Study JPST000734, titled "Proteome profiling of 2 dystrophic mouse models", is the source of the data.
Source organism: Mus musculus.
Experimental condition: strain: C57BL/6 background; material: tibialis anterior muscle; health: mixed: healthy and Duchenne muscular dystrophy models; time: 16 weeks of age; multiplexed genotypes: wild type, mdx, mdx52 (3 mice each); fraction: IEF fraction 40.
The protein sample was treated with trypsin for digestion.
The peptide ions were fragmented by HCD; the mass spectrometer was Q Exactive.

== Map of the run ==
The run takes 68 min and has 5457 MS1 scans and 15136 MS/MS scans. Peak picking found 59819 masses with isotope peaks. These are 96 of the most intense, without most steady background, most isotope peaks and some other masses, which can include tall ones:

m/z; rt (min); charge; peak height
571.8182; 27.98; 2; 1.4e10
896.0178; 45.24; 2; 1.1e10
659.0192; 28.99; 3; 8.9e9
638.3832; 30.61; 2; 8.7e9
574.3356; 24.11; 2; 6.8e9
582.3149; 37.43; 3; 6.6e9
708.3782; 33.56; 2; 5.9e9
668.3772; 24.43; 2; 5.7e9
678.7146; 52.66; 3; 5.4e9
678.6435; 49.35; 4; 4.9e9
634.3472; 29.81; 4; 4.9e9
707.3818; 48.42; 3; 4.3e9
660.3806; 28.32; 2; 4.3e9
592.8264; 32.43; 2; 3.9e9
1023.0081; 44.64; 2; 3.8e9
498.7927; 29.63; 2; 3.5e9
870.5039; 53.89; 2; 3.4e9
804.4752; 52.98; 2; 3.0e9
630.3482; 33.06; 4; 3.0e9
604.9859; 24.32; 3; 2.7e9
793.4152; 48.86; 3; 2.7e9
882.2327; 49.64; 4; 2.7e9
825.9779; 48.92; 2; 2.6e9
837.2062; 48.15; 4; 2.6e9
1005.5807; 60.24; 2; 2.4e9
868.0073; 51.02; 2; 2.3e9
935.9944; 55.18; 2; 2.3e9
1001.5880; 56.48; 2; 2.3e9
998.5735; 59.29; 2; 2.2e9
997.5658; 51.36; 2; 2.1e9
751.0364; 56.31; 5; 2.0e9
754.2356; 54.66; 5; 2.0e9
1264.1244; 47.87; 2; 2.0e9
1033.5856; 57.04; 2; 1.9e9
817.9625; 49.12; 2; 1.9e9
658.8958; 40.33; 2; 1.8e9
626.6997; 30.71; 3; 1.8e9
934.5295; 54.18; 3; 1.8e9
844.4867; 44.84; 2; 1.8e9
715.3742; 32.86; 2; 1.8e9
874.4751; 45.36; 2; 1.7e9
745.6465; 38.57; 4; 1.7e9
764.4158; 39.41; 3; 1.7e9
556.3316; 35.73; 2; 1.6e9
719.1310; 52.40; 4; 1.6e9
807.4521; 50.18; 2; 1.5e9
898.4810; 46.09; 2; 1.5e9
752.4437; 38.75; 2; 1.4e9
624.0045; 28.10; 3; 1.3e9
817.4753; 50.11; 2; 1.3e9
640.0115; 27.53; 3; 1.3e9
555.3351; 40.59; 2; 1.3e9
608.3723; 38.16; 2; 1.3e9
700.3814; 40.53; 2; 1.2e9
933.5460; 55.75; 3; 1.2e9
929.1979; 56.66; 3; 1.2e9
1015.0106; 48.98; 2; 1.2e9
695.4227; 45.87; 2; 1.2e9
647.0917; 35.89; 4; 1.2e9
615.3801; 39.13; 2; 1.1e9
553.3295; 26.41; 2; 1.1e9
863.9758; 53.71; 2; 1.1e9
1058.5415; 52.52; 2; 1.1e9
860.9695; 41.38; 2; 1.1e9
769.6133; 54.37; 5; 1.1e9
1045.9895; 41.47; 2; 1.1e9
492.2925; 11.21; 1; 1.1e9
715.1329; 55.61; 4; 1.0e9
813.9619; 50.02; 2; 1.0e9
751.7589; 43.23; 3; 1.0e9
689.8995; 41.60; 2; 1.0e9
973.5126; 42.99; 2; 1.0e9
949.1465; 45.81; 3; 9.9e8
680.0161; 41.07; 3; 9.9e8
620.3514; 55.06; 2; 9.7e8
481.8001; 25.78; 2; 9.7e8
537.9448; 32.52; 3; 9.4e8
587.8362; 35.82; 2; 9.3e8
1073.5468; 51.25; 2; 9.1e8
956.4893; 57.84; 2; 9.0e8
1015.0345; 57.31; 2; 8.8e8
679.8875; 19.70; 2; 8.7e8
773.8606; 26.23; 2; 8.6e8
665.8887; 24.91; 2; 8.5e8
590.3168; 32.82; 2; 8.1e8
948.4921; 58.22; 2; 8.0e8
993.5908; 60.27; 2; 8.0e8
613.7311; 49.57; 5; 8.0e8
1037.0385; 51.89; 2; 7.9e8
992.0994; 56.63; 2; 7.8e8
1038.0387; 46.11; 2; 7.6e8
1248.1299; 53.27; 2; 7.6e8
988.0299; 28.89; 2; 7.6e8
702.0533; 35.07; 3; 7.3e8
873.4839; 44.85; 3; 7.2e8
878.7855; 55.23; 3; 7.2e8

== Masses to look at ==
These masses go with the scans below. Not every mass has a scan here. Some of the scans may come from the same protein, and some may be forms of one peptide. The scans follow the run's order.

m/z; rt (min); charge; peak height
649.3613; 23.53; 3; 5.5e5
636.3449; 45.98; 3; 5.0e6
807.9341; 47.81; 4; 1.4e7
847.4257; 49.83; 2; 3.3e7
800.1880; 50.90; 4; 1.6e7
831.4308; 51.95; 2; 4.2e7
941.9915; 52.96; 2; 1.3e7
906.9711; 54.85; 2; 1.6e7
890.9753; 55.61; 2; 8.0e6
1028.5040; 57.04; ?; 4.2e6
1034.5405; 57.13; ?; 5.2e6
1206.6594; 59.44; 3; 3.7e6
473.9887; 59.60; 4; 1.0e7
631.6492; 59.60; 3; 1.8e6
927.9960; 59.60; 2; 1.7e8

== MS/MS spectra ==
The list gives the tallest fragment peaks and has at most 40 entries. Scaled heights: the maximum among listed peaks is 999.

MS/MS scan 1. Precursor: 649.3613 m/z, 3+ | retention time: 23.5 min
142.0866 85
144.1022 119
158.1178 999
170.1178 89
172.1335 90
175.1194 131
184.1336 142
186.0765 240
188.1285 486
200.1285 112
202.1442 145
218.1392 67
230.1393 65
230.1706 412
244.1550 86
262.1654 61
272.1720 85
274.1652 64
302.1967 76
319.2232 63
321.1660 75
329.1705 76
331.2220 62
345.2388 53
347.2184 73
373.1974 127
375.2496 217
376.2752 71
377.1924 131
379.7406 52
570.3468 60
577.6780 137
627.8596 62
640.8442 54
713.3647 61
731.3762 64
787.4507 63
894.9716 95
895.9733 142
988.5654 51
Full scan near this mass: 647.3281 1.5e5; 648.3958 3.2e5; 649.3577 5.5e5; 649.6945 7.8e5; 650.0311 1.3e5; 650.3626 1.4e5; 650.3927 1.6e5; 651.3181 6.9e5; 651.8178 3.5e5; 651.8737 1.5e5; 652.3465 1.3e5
Matches: {"[TMT6plex]-DK[Succinyl]GTVQTEEK[TMT6plex]PR": 0.35}
Interpreted peaks:
142.0866 85 unknown
144.1022 119 unknown
158.1178 999 unknown
170.1178 89 unknown
172.1335 90 unknown
175.1194 131 y1
184.1336 142 unknown
186.0765 240 unknown
188.1285 486 unknown
200.1285 112 unknown
202.1442 145 unknown
218.1392 67 unknown
230.1393 65 unknown
230.1706 412 cleaved tag
244.1550 86 unknown
262.1654 61 unknown
272.1720 85 y2
274.1652 64 unknown
302.1967 76 unknown
319.2232 63 unknown
321.1660 75 unknown
329.1705 76 unknown
331.2220 62 unknown
345.2388 53 unknown
347.2184 73 unknown
373.1974 127 unknown
375.2496 217 unknown
376.2752 71 unknown
377.1924 131 unknown
379.7406 52 y4 2+
570.3468 60 unknown
577.6780 137 unknown
627.8596 62 unknown
640.8442 54 unknown
713.3647 61 b4-H2O
731.3762 64 b4
787.4507 63 unknown
894.9716 95 unknown
895.9733 142 unknown
988.5654 51 y6

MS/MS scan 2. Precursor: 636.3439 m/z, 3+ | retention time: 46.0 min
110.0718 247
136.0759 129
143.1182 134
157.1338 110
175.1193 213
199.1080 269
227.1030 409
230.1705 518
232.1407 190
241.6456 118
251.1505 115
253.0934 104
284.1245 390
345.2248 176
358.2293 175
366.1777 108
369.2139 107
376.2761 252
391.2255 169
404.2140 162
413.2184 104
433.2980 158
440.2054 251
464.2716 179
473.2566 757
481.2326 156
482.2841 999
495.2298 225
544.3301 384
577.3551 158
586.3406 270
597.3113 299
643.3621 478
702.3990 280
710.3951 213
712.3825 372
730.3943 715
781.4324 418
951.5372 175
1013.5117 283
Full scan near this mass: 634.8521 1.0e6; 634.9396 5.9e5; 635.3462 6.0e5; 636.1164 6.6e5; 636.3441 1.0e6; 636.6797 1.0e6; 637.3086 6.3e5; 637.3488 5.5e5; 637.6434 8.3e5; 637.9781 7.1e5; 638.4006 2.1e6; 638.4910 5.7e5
Matches: {"[TMT6plex]-QDLGSPEGIALDHLGR": 0.99}
Interpreted peaks:
110.0718 247 immonium H
136.0759 129 unknown
143.1182 134 unknown
157.1338 110 unknown
175.1193 213 y1
199.1080 269 PE-CO internal
227.1030 409 PE internal
230.1705 518 cleaved tag
232.1407 190 y2
241.6456 118 y4 2+
251.1505 115 HL internal
253.0934 104 DH internal
284.1245 390 PEG internal
345.2248 176 y3
358.2293 175 b1
366.1777 108 LDH internal
369.2139 107 unknown
376.2761 252 unknown
391.2255 169 unknown
404.2140 162 unknown
413.2184 104 unknown
433.2980 158 unknown
440.2054 251 unknown
464.2716 179 y4-H2O
473.2566 757 b2
481.2326 156 unknown
482.2841 999 y4
495.2298 225 unknown
544.3301 384 unknown
577.3551 158 unknown
586.3406 270 b3
597.3113 299 y5
643.3621 478 b4
702.3990 280 a5
710.3951 213 y6
712.3825 372 b5-H2O
730.3943 715 b5
781.4324 418 y7
951.5372 175 y9
1013.5117 283 b8

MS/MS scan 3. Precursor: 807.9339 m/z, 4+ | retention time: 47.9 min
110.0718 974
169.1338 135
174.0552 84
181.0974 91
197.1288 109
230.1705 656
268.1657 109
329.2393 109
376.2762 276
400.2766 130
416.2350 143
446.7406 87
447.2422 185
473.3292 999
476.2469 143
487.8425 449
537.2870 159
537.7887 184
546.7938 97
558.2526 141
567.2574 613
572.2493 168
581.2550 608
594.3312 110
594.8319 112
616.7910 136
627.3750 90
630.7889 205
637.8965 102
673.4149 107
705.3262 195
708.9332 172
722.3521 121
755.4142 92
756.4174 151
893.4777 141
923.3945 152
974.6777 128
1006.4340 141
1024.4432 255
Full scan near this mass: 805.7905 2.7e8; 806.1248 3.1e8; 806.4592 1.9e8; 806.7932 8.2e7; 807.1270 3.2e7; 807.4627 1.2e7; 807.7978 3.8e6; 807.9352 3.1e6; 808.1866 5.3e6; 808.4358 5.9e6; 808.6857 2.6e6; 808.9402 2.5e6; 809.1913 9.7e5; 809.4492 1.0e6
Matches: {"[TMT6plex]-ADSSDW[Dioxidation]THVLQDPVAAGAGDAGLK[TMT6plex]K[TMT6plex]": 0.40}
Interpreted peaks:
110.0718 974 immonium H
169.1338 135 PV-CO internal
174.0552 84 unknown
181.0974 91 unknown
197.1288 109 PV internal
230.1705 656 cleaved tag
268.1657 109 PVA internal
329.2393 109 unknown
376.2762 276 y1
400.2766 130 unknown
416.2350 143 b2
446.7406 87 unknown
447.2422 185 unknown
473.3292 999 unknown
476.2469 143 unknown
487.8425 449 y5 2+
537.2870 159 unknown
537.7887 184 unknown
546.7938 97 unknown
558.2526 141 unknown
567.2574 613 unknown
572.2493 168 b8-H2O 2+
581.2550 608 b8 2+
594.3312 110 unknown
594.8319 112 unknown
616.7910 136 unknown
627.3750 90 unknown
630.7889 205 b9 2+
637.8965 102 y9 2+
673.4149 107 y10 2+
705.3262 195 b5
708.9332 172 y11 2+
722.3521 121 unknown
755.4142 92 unknown
756.4174 151 unknown
893.4777 141 unknown
923.3945 152 b6
974.6777 128 y5
1006.4340 141 b7-H2O
1024.4432 255 b7

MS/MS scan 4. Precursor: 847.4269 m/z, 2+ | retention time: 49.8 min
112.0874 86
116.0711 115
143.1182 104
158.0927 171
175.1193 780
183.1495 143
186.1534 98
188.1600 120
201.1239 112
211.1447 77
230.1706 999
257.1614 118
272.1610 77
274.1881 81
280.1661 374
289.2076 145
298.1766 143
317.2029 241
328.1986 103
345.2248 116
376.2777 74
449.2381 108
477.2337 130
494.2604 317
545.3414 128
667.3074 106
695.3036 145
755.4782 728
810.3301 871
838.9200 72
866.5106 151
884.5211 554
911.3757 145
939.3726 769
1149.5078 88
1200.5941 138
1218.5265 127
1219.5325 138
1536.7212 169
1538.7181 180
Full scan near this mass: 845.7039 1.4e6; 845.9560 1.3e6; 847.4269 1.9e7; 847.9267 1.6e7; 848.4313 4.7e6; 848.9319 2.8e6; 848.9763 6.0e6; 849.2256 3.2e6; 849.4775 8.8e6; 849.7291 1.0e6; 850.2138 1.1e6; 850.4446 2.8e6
Matches: {"[TMT6plex]-SC[Carbamidomethyl]W[Dioxidation]DEPLSIAVR": 0.90}
Interpreted peaks:
112.0874 86 immonium R-NH3
116.0711 115 unknown
143.1182 104 unknown
158.0927 171 y1-NH3
175.1193 780 y1
183.1495 143 PL-CO internal
186.1534 98 unknown
188.1600 120 unknown
201.1239 112 LS internal
211.1447 77 PL internal
230.1706 999 cleaved tag
257.1614 118 y2-NH3
272.1610 77 SIA internal
274.1881 81 y2
280.1661 374 PLS-H2O internal
289.2076 145 a1
298.1766 143 PLS internal
317.2029 241 b1
328.1986 103 y3-NH3
345.2248 116 y3
376.2777 74 unknown
449.2381 108 a2
477.2337 130 b2
494.2604 317 unknown
545.3414 128 y5
667.3074 106 a3
695.3036 145 b3
755.4782 728 y7
810.3301 871 b4
838.9200 72 precursor-NH3 2+
866.5106 151 y8-H2O
884.5211 554 y8
911.3757 145 a5
939.3726 769 b5
1149.5078 88 b7
1200.5941 138 y10-NH3
1218.5265 127 b8-H2O
1219.5325 138 b8-H2O iso1
1536.7212 169 unknown
1538.7181 180 unknown

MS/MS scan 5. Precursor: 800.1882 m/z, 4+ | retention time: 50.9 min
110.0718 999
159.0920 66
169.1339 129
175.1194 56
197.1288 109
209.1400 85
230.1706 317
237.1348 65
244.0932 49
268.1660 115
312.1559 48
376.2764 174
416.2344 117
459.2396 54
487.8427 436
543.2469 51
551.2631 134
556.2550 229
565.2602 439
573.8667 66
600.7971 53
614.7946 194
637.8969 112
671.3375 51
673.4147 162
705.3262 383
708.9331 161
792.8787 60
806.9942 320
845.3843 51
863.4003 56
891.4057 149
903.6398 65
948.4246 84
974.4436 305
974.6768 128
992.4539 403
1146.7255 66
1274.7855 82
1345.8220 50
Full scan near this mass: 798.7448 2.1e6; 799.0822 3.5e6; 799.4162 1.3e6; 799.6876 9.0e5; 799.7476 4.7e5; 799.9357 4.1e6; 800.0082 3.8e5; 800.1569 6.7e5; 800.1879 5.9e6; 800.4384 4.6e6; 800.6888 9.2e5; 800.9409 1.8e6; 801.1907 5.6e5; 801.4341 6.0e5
Matches: {"[TMT6plex]-ADSSDWTHVLQDPVAAGAGDAGLK[TMT6plex]K[TMT6plex] at M+1": 0.99}
Interpreted peaks:
110.0718 999 immonium H
159.0920 66 immonium W
169.1339 129 PV-CO internal
175.1194 56 unknown
197.1288 109 PV internal
209.1400 85 HV-CO internal
230.1706 317 cleaved tag
237.1348 65 HV internal
244.0932 49 QD internal
268.1660 115 PVA internal
312.1559 48 DPV internal
376.2764 174 y1
416.2344 117 b2
459.2396 54 unknown
487.8427 436 y5 2+
543.2469 51 unknown
551.2631 134 unknown
556.2550 229 b8-H2O 2+
565.2602 439 b8 2+
573.8667 66 y7 2+
600.7971 53 unknown
614.7946 194 b9 2+
637.8969 112 y9 2+
671.3375 51 b10 2+
673.4147 162 y10 2+
705.3262 383 b5
708.9331 161 y11 2+
792.8787 60 b12 2+
806.9942 320 y13 2+
845.3843 51 unknown
863.4003 56 unknown
891.4057 149 b6
903.6398 65 y4
948.4246 84 unknown
974.4436 305 b7-H2O
974.6768 128 y5
992.4539 403 b7
1146.7255 66 y7
1274.7855 82 y9
1345.8220 50 y10

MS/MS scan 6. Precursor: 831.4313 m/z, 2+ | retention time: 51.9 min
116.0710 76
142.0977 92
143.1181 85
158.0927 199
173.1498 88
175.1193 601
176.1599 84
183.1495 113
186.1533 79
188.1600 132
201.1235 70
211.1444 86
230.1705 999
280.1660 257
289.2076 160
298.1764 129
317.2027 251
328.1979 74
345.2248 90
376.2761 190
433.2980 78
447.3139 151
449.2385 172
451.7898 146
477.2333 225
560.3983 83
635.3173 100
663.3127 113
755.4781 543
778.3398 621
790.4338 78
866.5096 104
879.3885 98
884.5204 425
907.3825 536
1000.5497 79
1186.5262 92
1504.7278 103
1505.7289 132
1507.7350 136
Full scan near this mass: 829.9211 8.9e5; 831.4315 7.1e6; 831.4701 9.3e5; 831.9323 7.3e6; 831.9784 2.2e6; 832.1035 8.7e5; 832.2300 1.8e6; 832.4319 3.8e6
Compared with scan 4, this peptide measures about 31.99 Da lighter. Recurring here: scan 4's b1, b2, y1, y3, y7 and y8. Shifted by that mass: that scan's b3 to 663.3127, b4 to 778.3398, b5 to 907.3825.
Matches: {"[TMT6plex]-SC[Carbamidomethyl]WDEPLSIAVR": 0.99}
Interpreted peaks:
116.0710 76 unknown
142.0977 92 unknown
143.1181 85 unknown
158.0927 199 y1-NH3
173.1498 88 unknown
175.1193 601 y1
176.1599 84 unknown
183.1495 113 PL-CO internal
186.1533 79 unknown
188.1600 132 unknown
201.1235 70 LS internal
211.1444 86 PL internal
230.1705 999 cleaved tag
280.1660 257 PLS-H2O internal
289.2076 160 a1
298.1764 129 PLS internal
317.2027 251 b1
328.1979 74 y3-NH3
345.2248 90 y3
376.2761 190 unknown
433.2980 78 unknown
447.3139 151 unknown
449.2385 172 a2
451.7898 146 unknown
477.2333 225 b2
560.3983 83 unknown
635.3173 100 a3
663.3127 113 b3
755.4781 543 y7
778.3398 621 b4
790.4338 78 unknown
866.5096 104 y8-H2O
879.3885 98 a5
884.5204 425 y8
907.3825 536 b5
1000.5497 79 unknown
1186.5262 92 unknown
1504.7278 103 unknown
1505.7289 132 unknown
1507.7350 136 unknown

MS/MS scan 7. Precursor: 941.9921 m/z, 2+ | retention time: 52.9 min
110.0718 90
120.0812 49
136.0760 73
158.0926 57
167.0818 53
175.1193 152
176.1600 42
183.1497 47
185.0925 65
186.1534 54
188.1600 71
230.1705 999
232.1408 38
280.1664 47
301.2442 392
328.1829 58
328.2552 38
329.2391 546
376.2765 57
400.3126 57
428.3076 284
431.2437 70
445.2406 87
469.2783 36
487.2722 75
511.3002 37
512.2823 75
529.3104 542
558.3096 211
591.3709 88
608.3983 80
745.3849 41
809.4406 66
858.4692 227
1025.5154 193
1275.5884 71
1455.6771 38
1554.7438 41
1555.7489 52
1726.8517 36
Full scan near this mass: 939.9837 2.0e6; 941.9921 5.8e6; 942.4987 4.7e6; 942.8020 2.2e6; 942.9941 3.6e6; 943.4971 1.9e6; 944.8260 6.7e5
Matches: {"[TMT6plex]-VVYW[Dioxidation]TDISEPSIGR": 0.90}
Interpreted peaks:
110.0718 90 unknown
120.0812 49 unknown
136.0760 73 immonium Y
158.0926 57 y1-NH3
167.0818 53 PS-H2O internal
175.1193 152 y1
176.1600 42 unknown
183.1497 47 unknown
185.0925 65 PS internal
186.1534 54 unknown
188.1600 71 unknown
230.1705 999 cleaved tag
232.1408 38 y2
280.1664 47 unknown
301.2442 392 a1
328.1829 58 unknown
328.2552 38 unknown
329.2391 546 b1
376.2765 57 unknown
400.3126 57 a2
428.3076 284 b2
431.2437 70 unknown
445.2406 87 unknown
469.2783 36 unknown
487.2722 75 unknown
511.3002 37 y5-H2O
512.2823 75 y5-NH3
529.3104 542 y5
558.3096 211 unknown
591.3709 88 b3
608.3983 80 unknown
745.3849 41 y7
809.4406 66 b4
858.4692 227 y8
1025.5154 193 b6
1275.5884 71 y11-NH3
1455.6771 38 y12
1554.7438 41 y13
1555.7489 52 y13 iso1
1726.8517 36 unknown

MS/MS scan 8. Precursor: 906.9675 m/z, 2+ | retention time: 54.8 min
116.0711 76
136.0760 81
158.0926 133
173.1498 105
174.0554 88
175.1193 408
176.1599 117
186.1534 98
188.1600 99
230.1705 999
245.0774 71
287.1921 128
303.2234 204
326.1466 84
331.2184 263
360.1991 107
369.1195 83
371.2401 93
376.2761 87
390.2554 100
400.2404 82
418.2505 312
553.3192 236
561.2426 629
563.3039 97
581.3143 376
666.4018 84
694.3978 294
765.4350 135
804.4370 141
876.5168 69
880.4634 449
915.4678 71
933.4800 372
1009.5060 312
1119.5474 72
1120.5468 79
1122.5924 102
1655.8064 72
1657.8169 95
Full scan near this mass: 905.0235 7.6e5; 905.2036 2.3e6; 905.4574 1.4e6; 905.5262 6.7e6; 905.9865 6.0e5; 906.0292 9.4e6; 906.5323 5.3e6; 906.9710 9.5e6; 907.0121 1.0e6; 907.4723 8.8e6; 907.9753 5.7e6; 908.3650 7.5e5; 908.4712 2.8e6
Matches: {"[TMT6plex]-TSYLADEILW[Dioxidation]GQR": 0.90}
Interpreted peaks:
116.0711 76 unknown
136.0760 81 immonium Y
158.0926 133 y1-NH3
173.1498 105 unknown
174.0554 88 unknown
175.1193 408 y1
176.1599 117 unknown
186.1534 98 unknown
188.1600 99 unknown
230.1705 999 cleaved tag
245.0774 71 DE internal
287.1921 128 unknown
303.2234 204 a1
326.1466 84 unknown
331.2184 263 b1
360.1991 107 y3
369.1195 83 unknown
371.2401 93 unknown
376.2761 87 unknown
390.2554 100 a2
400.2404 82 b2-H2O
418.2505 312 b2
553.3192 236 a3
561.2426 629 y4-NH3
563.3039 97 b3-H2O
581.3143 376 b3
666.4018 84 a4
694.3978 294 b4
765.4350 135 b5
804.4370 141 y6
876.5168 69 unknown
880.4634 449 b6
915.4678 71 y7-H2O
933.4800 372 y7
1009.5060 312 b7
1119.5474 72 y9
1120.5468 79 y9 iso1
1122.5924 102 b8
1655.8064 72 unknown
1657.8169 95 unknown

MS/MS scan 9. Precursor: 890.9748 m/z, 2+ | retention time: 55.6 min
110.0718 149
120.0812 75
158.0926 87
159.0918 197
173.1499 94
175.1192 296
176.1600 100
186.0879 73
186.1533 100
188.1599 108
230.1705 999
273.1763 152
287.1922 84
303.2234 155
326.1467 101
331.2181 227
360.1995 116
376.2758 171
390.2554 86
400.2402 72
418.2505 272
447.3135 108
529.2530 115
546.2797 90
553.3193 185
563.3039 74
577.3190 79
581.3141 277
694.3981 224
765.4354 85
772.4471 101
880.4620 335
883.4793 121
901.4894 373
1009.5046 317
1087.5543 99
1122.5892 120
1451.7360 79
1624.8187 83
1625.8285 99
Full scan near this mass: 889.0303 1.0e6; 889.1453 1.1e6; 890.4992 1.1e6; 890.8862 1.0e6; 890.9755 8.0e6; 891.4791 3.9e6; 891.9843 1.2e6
Against scan 8, this peptide measures about 31.99 Da lighter. Recurring here: scan 8's b3, b4, b5, b6, b7, b8, y1 and y3. Shifted by that mass: scan 8's y6 to 772.4471, y7 to 901.4894, y9 to 1087.5543.
Matches: {"[TMT6plex]-TSYLADEILWGQR": 0.99}
Interpreted peaks:
110.0718 149 unknown
120.0812 75 unknown
158.0926 87 y1-NH3
159.0918 197 immonium W
173.1499 94 unknown
175.1192 296 y1
176.1600 100 unknown
186.0879 73 GQ internal
186.1533 100 unknown
188.1599 108 unknown
230.1705 999 cleaved tag
273.1763 152 unknown
287.1922 84 unknown
303.2234 155 a1
326.1467 101 unknown
331.2181 227 b1
360.1995 116 y3
376.2758 171 unknown
390.2554 86 a2
400.2402 72 b2-H2O
418.2505 272 b2
447.3135 108 unknown
529.2530 115 y4-NH3
546.2797 90 y4
553.3193 185 a3
563.3039 74 b3-H2O
577.3190 79 unknown
581.3141 277 b3
694.3981 224 b4
765.4354 85 b5
772.4471 101 y6
880.4620 335 b6
883.4793 121 y7-H2O
901.4894 373 y7
1009.5046 317 b7
1087.5543 99 y9
1122.5892 120 b8
1451.7360 79 unknown
1624.8187 83 unknown
1625.8285 99 unknown

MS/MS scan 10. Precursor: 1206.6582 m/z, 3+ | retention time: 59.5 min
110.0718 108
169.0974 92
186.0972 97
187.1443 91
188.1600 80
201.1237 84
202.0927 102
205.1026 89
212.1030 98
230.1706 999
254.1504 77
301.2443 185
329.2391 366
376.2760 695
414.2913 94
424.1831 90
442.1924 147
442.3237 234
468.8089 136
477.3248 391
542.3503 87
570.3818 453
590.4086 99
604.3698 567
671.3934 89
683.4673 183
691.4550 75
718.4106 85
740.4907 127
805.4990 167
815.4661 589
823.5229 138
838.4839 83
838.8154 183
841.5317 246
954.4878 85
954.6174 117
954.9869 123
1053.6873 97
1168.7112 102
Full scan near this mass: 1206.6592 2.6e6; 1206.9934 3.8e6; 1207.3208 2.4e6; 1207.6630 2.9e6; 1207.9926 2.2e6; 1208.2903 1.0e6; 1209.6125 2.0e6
Matches: {"[TMT6plex]-VIQLGTLVDNLTVDPATGDILAGC[Carbamidomethyl]HPNPMK[TMT6plex]": 0.90}
Interpreted peaks:
110.0718 108 immonium H
169.0974 92 PA internal
186.0972 97 unknown
187.1443 91 unknown
188.1600 80 unknown
201.1237 84 TV internal
202.0927 102 unknown
205.1026 89 unknown
212.1030 98 PN internal
230.1706 999 cleaved tag
254.1504 77 unknown
301.2443 185 a1
329.2391 366 b1
376.2760 695 y1
414.2913 94 unknown
424.1831 90 unknown
442.1924 147 PATGD internal
442.3237 234 b2
468.8089 136 unknown
477.3248 391 unknown
542.3503 87 unknown
570.3818 453 b3
590.4086 99 unknown
604.3698 567 y3
671.3934 89 unknown
683.4673 183 b4
691.4550 75 unknown
718.4106 85 y4
740.4907 127 b5
805.4990 167 unknown
815.4661 589 y5
823.5229 138 b6-H2O
838.4839 83 unknown
838.8154 183 unknown
841.5317 246 b6
954.4878 85 y16 2+
954.6174 117 b7
954.9869 123 y16 2+ iso1
1053.6873 97 b8
1168.7112 102 b9

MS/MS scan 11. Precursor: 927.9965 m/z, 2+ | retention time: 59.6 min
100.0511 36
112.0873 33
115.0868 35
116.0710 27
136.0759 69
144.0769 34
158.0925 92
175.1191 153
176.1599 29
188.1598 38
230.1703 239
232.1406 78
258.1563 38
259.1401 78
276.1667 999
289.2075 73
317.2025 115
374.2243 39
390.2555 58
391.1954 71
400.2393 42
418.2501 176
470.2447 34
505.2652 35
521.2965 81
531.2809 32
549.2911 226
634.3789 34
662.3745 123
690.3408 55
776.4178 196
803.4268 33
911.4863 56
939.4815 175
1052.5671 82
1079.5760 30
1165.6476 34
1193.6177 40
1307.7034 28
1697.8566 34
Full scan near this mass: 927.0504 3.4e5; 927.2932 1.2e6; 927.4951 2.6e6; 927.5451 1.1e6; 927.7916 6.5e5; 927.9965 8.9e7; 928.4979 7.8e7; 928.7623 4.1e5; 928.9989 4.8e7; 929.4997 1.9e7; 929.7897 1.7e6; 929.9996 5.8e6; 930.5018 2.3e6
Matches: {"[TMT6plex]-STMINYLLGLEDTR": 0.99}
Interpreted peaks:
100.0511 36 unknown
112.0873 33 immonium R-NH3
115.0868 35 unknown
116.0710 27 unknown
136.0759 69 immonium Y
144.0769 34 unknown
158.0925 92 y1-NH3
175.1191 153 y1
176.1599 29 unknown
188.1598 38 unknown
230.1703 239 cleaved tag
232.1406 78 unknown
258.1563 38 y2-H2O
259.1401 78 y2-NH3
276.1667 999 y2
289.2075 73 a1
317.2025 115 b1
374.2243 39 unknown
390.2555 58 a2
391.1954 71 y3
400.2393 42 b2-H2O
418.2501 176 b2
470.2447 34 unknown
505.2652 35 unknown
521.2965 81 a3
531.2809 32 b3-H2O
549.2911 226 b3
634.3789 34 a4
662.3745 123 b4
690.3408 55 y6
776.4178 196 b5
803.4268 33 y7
911.4863 56 a6
939.4815 175 b6
1052.5671 82 b7
1079.5760 30 y9
1165.6476 34 b8
1193.6177 40 y10
1307.7034 28 unknown
1697.8566 34 unknown

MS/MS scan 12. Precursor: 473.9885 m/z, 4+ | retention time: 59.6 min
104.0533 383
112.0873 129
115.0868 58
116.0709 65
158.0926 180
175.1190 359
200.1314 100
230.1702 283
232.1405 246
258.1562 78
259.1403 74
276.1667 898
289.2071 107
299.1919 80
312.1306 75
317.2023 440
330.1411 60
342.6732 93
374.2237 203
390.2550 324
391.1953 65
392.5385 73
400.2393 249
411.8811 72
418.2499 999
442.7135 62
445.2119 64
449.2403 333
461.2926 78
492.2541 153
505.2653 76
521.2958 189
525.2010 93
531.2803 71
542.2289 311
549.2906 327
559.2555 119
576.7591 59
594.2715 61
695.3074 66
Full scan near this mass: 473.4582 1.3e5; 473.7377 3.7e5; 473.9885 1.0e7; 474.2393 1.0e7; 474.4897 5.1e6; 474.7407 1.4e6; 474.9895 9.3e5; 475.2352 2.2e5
Against scan 11, this peptide measures about 37.95 Da heavier. Shared peaks include scan 11's b1, b2, b3, y1, y2 and y3.
Matches: {"[TMT6plex]-STMINYLLGLEDTR, carrying a calcium ion in place of two protons (+37.947 Da) at an undetermined site": 0.90}
Interpreted peaks:
104.0533 383 immonium M
112.0873 129 immonium R-NH3
115.0868 58 unknown
116.0709 65 unknown
158.0926 180 y1-NH3
175.1190 359 y1
200.1314 100 unknown
230.1702 283 cleaved tag
232.1405 246 unknown
258.1562 78 y2-H2O
259.1403 74 y2-NH3
276.1667 898 y2
289.2071 107 a1
299.1919 80 unknown
312.1306 75 unknown
317.2023 440 b1
330.1411 60 unknown
342.6732 93 unknown
374.2237 203 unknown
390.2550 324 a2
391.1953 65 y3
392.5385 73 unknown
400.2393 249 b2-H2O
411.8811 72 unknown
418.2499 999 b2
442.7135 62 unknown
445.2119 64 unknown
449.2403 333 unknown
461.2926 78 unknown
492.2541 153 unknown
505.2653 76 unknown
521.2958 189 a3
525.2010 93 unknown
531.2803 71 b3-H2O
542.2289 311 unknown
549.2906 327 b3
559.2555 119 unknown
576.7591 59 unknown
594.2715 61 unknown
695.3074 66 unknown

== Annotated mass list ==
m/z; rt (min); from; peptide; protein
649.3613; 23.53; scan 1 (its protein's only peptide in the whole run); [TMT6plex]-DK[Succinyl]GTVQTEEK[TMT6plex]PR (only a guess); Map4, if the peptide is right (rests on one peptide)
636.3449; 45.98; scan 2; [TMT6plex]-QDLGSPEGIALDHLGR; Nid1
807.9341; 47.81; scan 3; [TMT6plex]-ADSSDW[Dioxidation]THVLQDPVAAGAGDAGLK[TMT6plex]K[TMT6plex] (only a guess); Jsrp1, if the peptide is right
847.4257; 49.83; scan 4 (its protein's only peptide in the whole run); [TMT6plex]-SC[Carbamidomethyl]W[Dioxidation]DEPLSIAVR; Acot1 (or a close relative) (rests on one peptide)
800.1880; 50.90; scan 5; [TMT6plex]-ADSSDWTHVLQDPVAAGAGDAGLK[TMT6plex]K[TMT6plex] at M+1; Jsrp1
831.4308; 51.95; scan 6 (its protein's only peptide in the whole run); [TMT6plex]-SC[Carbamidomethyl]WDEPLSIAVR; Acot1 (or a close relative) (rests on one peptide)
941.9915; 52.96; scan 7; [TMT6plex]-VVYW[Dioxidation]TDISEPSIGR; Nid1
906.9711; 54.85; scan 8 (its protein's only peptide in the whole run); [TMT6plex]-TSYLADEILW[Dioxidation]GQR; Kcnj11 (rests on one peptide)
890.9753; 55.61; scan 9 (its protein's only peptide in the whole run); [TMT6plex]-TSYLADEILWGQR; Kcnj11 (rests on one peptide)
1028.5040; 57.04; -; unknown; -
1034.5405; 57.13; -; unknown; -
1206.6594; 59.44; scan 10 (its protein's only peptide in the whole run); [TMT6plex]-VIQLGTLVDNLTVDPATGDILAGC[Carbamidomethyl]HPNPMK[TMT6plex]; Pon3 (rests on one peptide)
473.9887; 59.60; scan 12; [TMT6plex]-STMINYLLGLEDTR with a calcium ion in place of two protons (+37.947 Da) (unlocalised); Srl
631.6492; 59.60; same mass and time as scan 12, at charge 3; [TMT6plex]-STMINYLLGLEDTR with a calcium ion in place of two protons (+37.947 Da); the site is not settled; Srl
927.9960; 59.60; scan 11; [TMT6plex]-STMINYLLGLEDTR; Srl

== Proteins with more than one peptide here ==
- Scans 2 and 7: 2 peptides of Nidogen-1 (Nid1, P10493). These scans cover residues 989-1002 and 1016-1031 of its 1245 residues.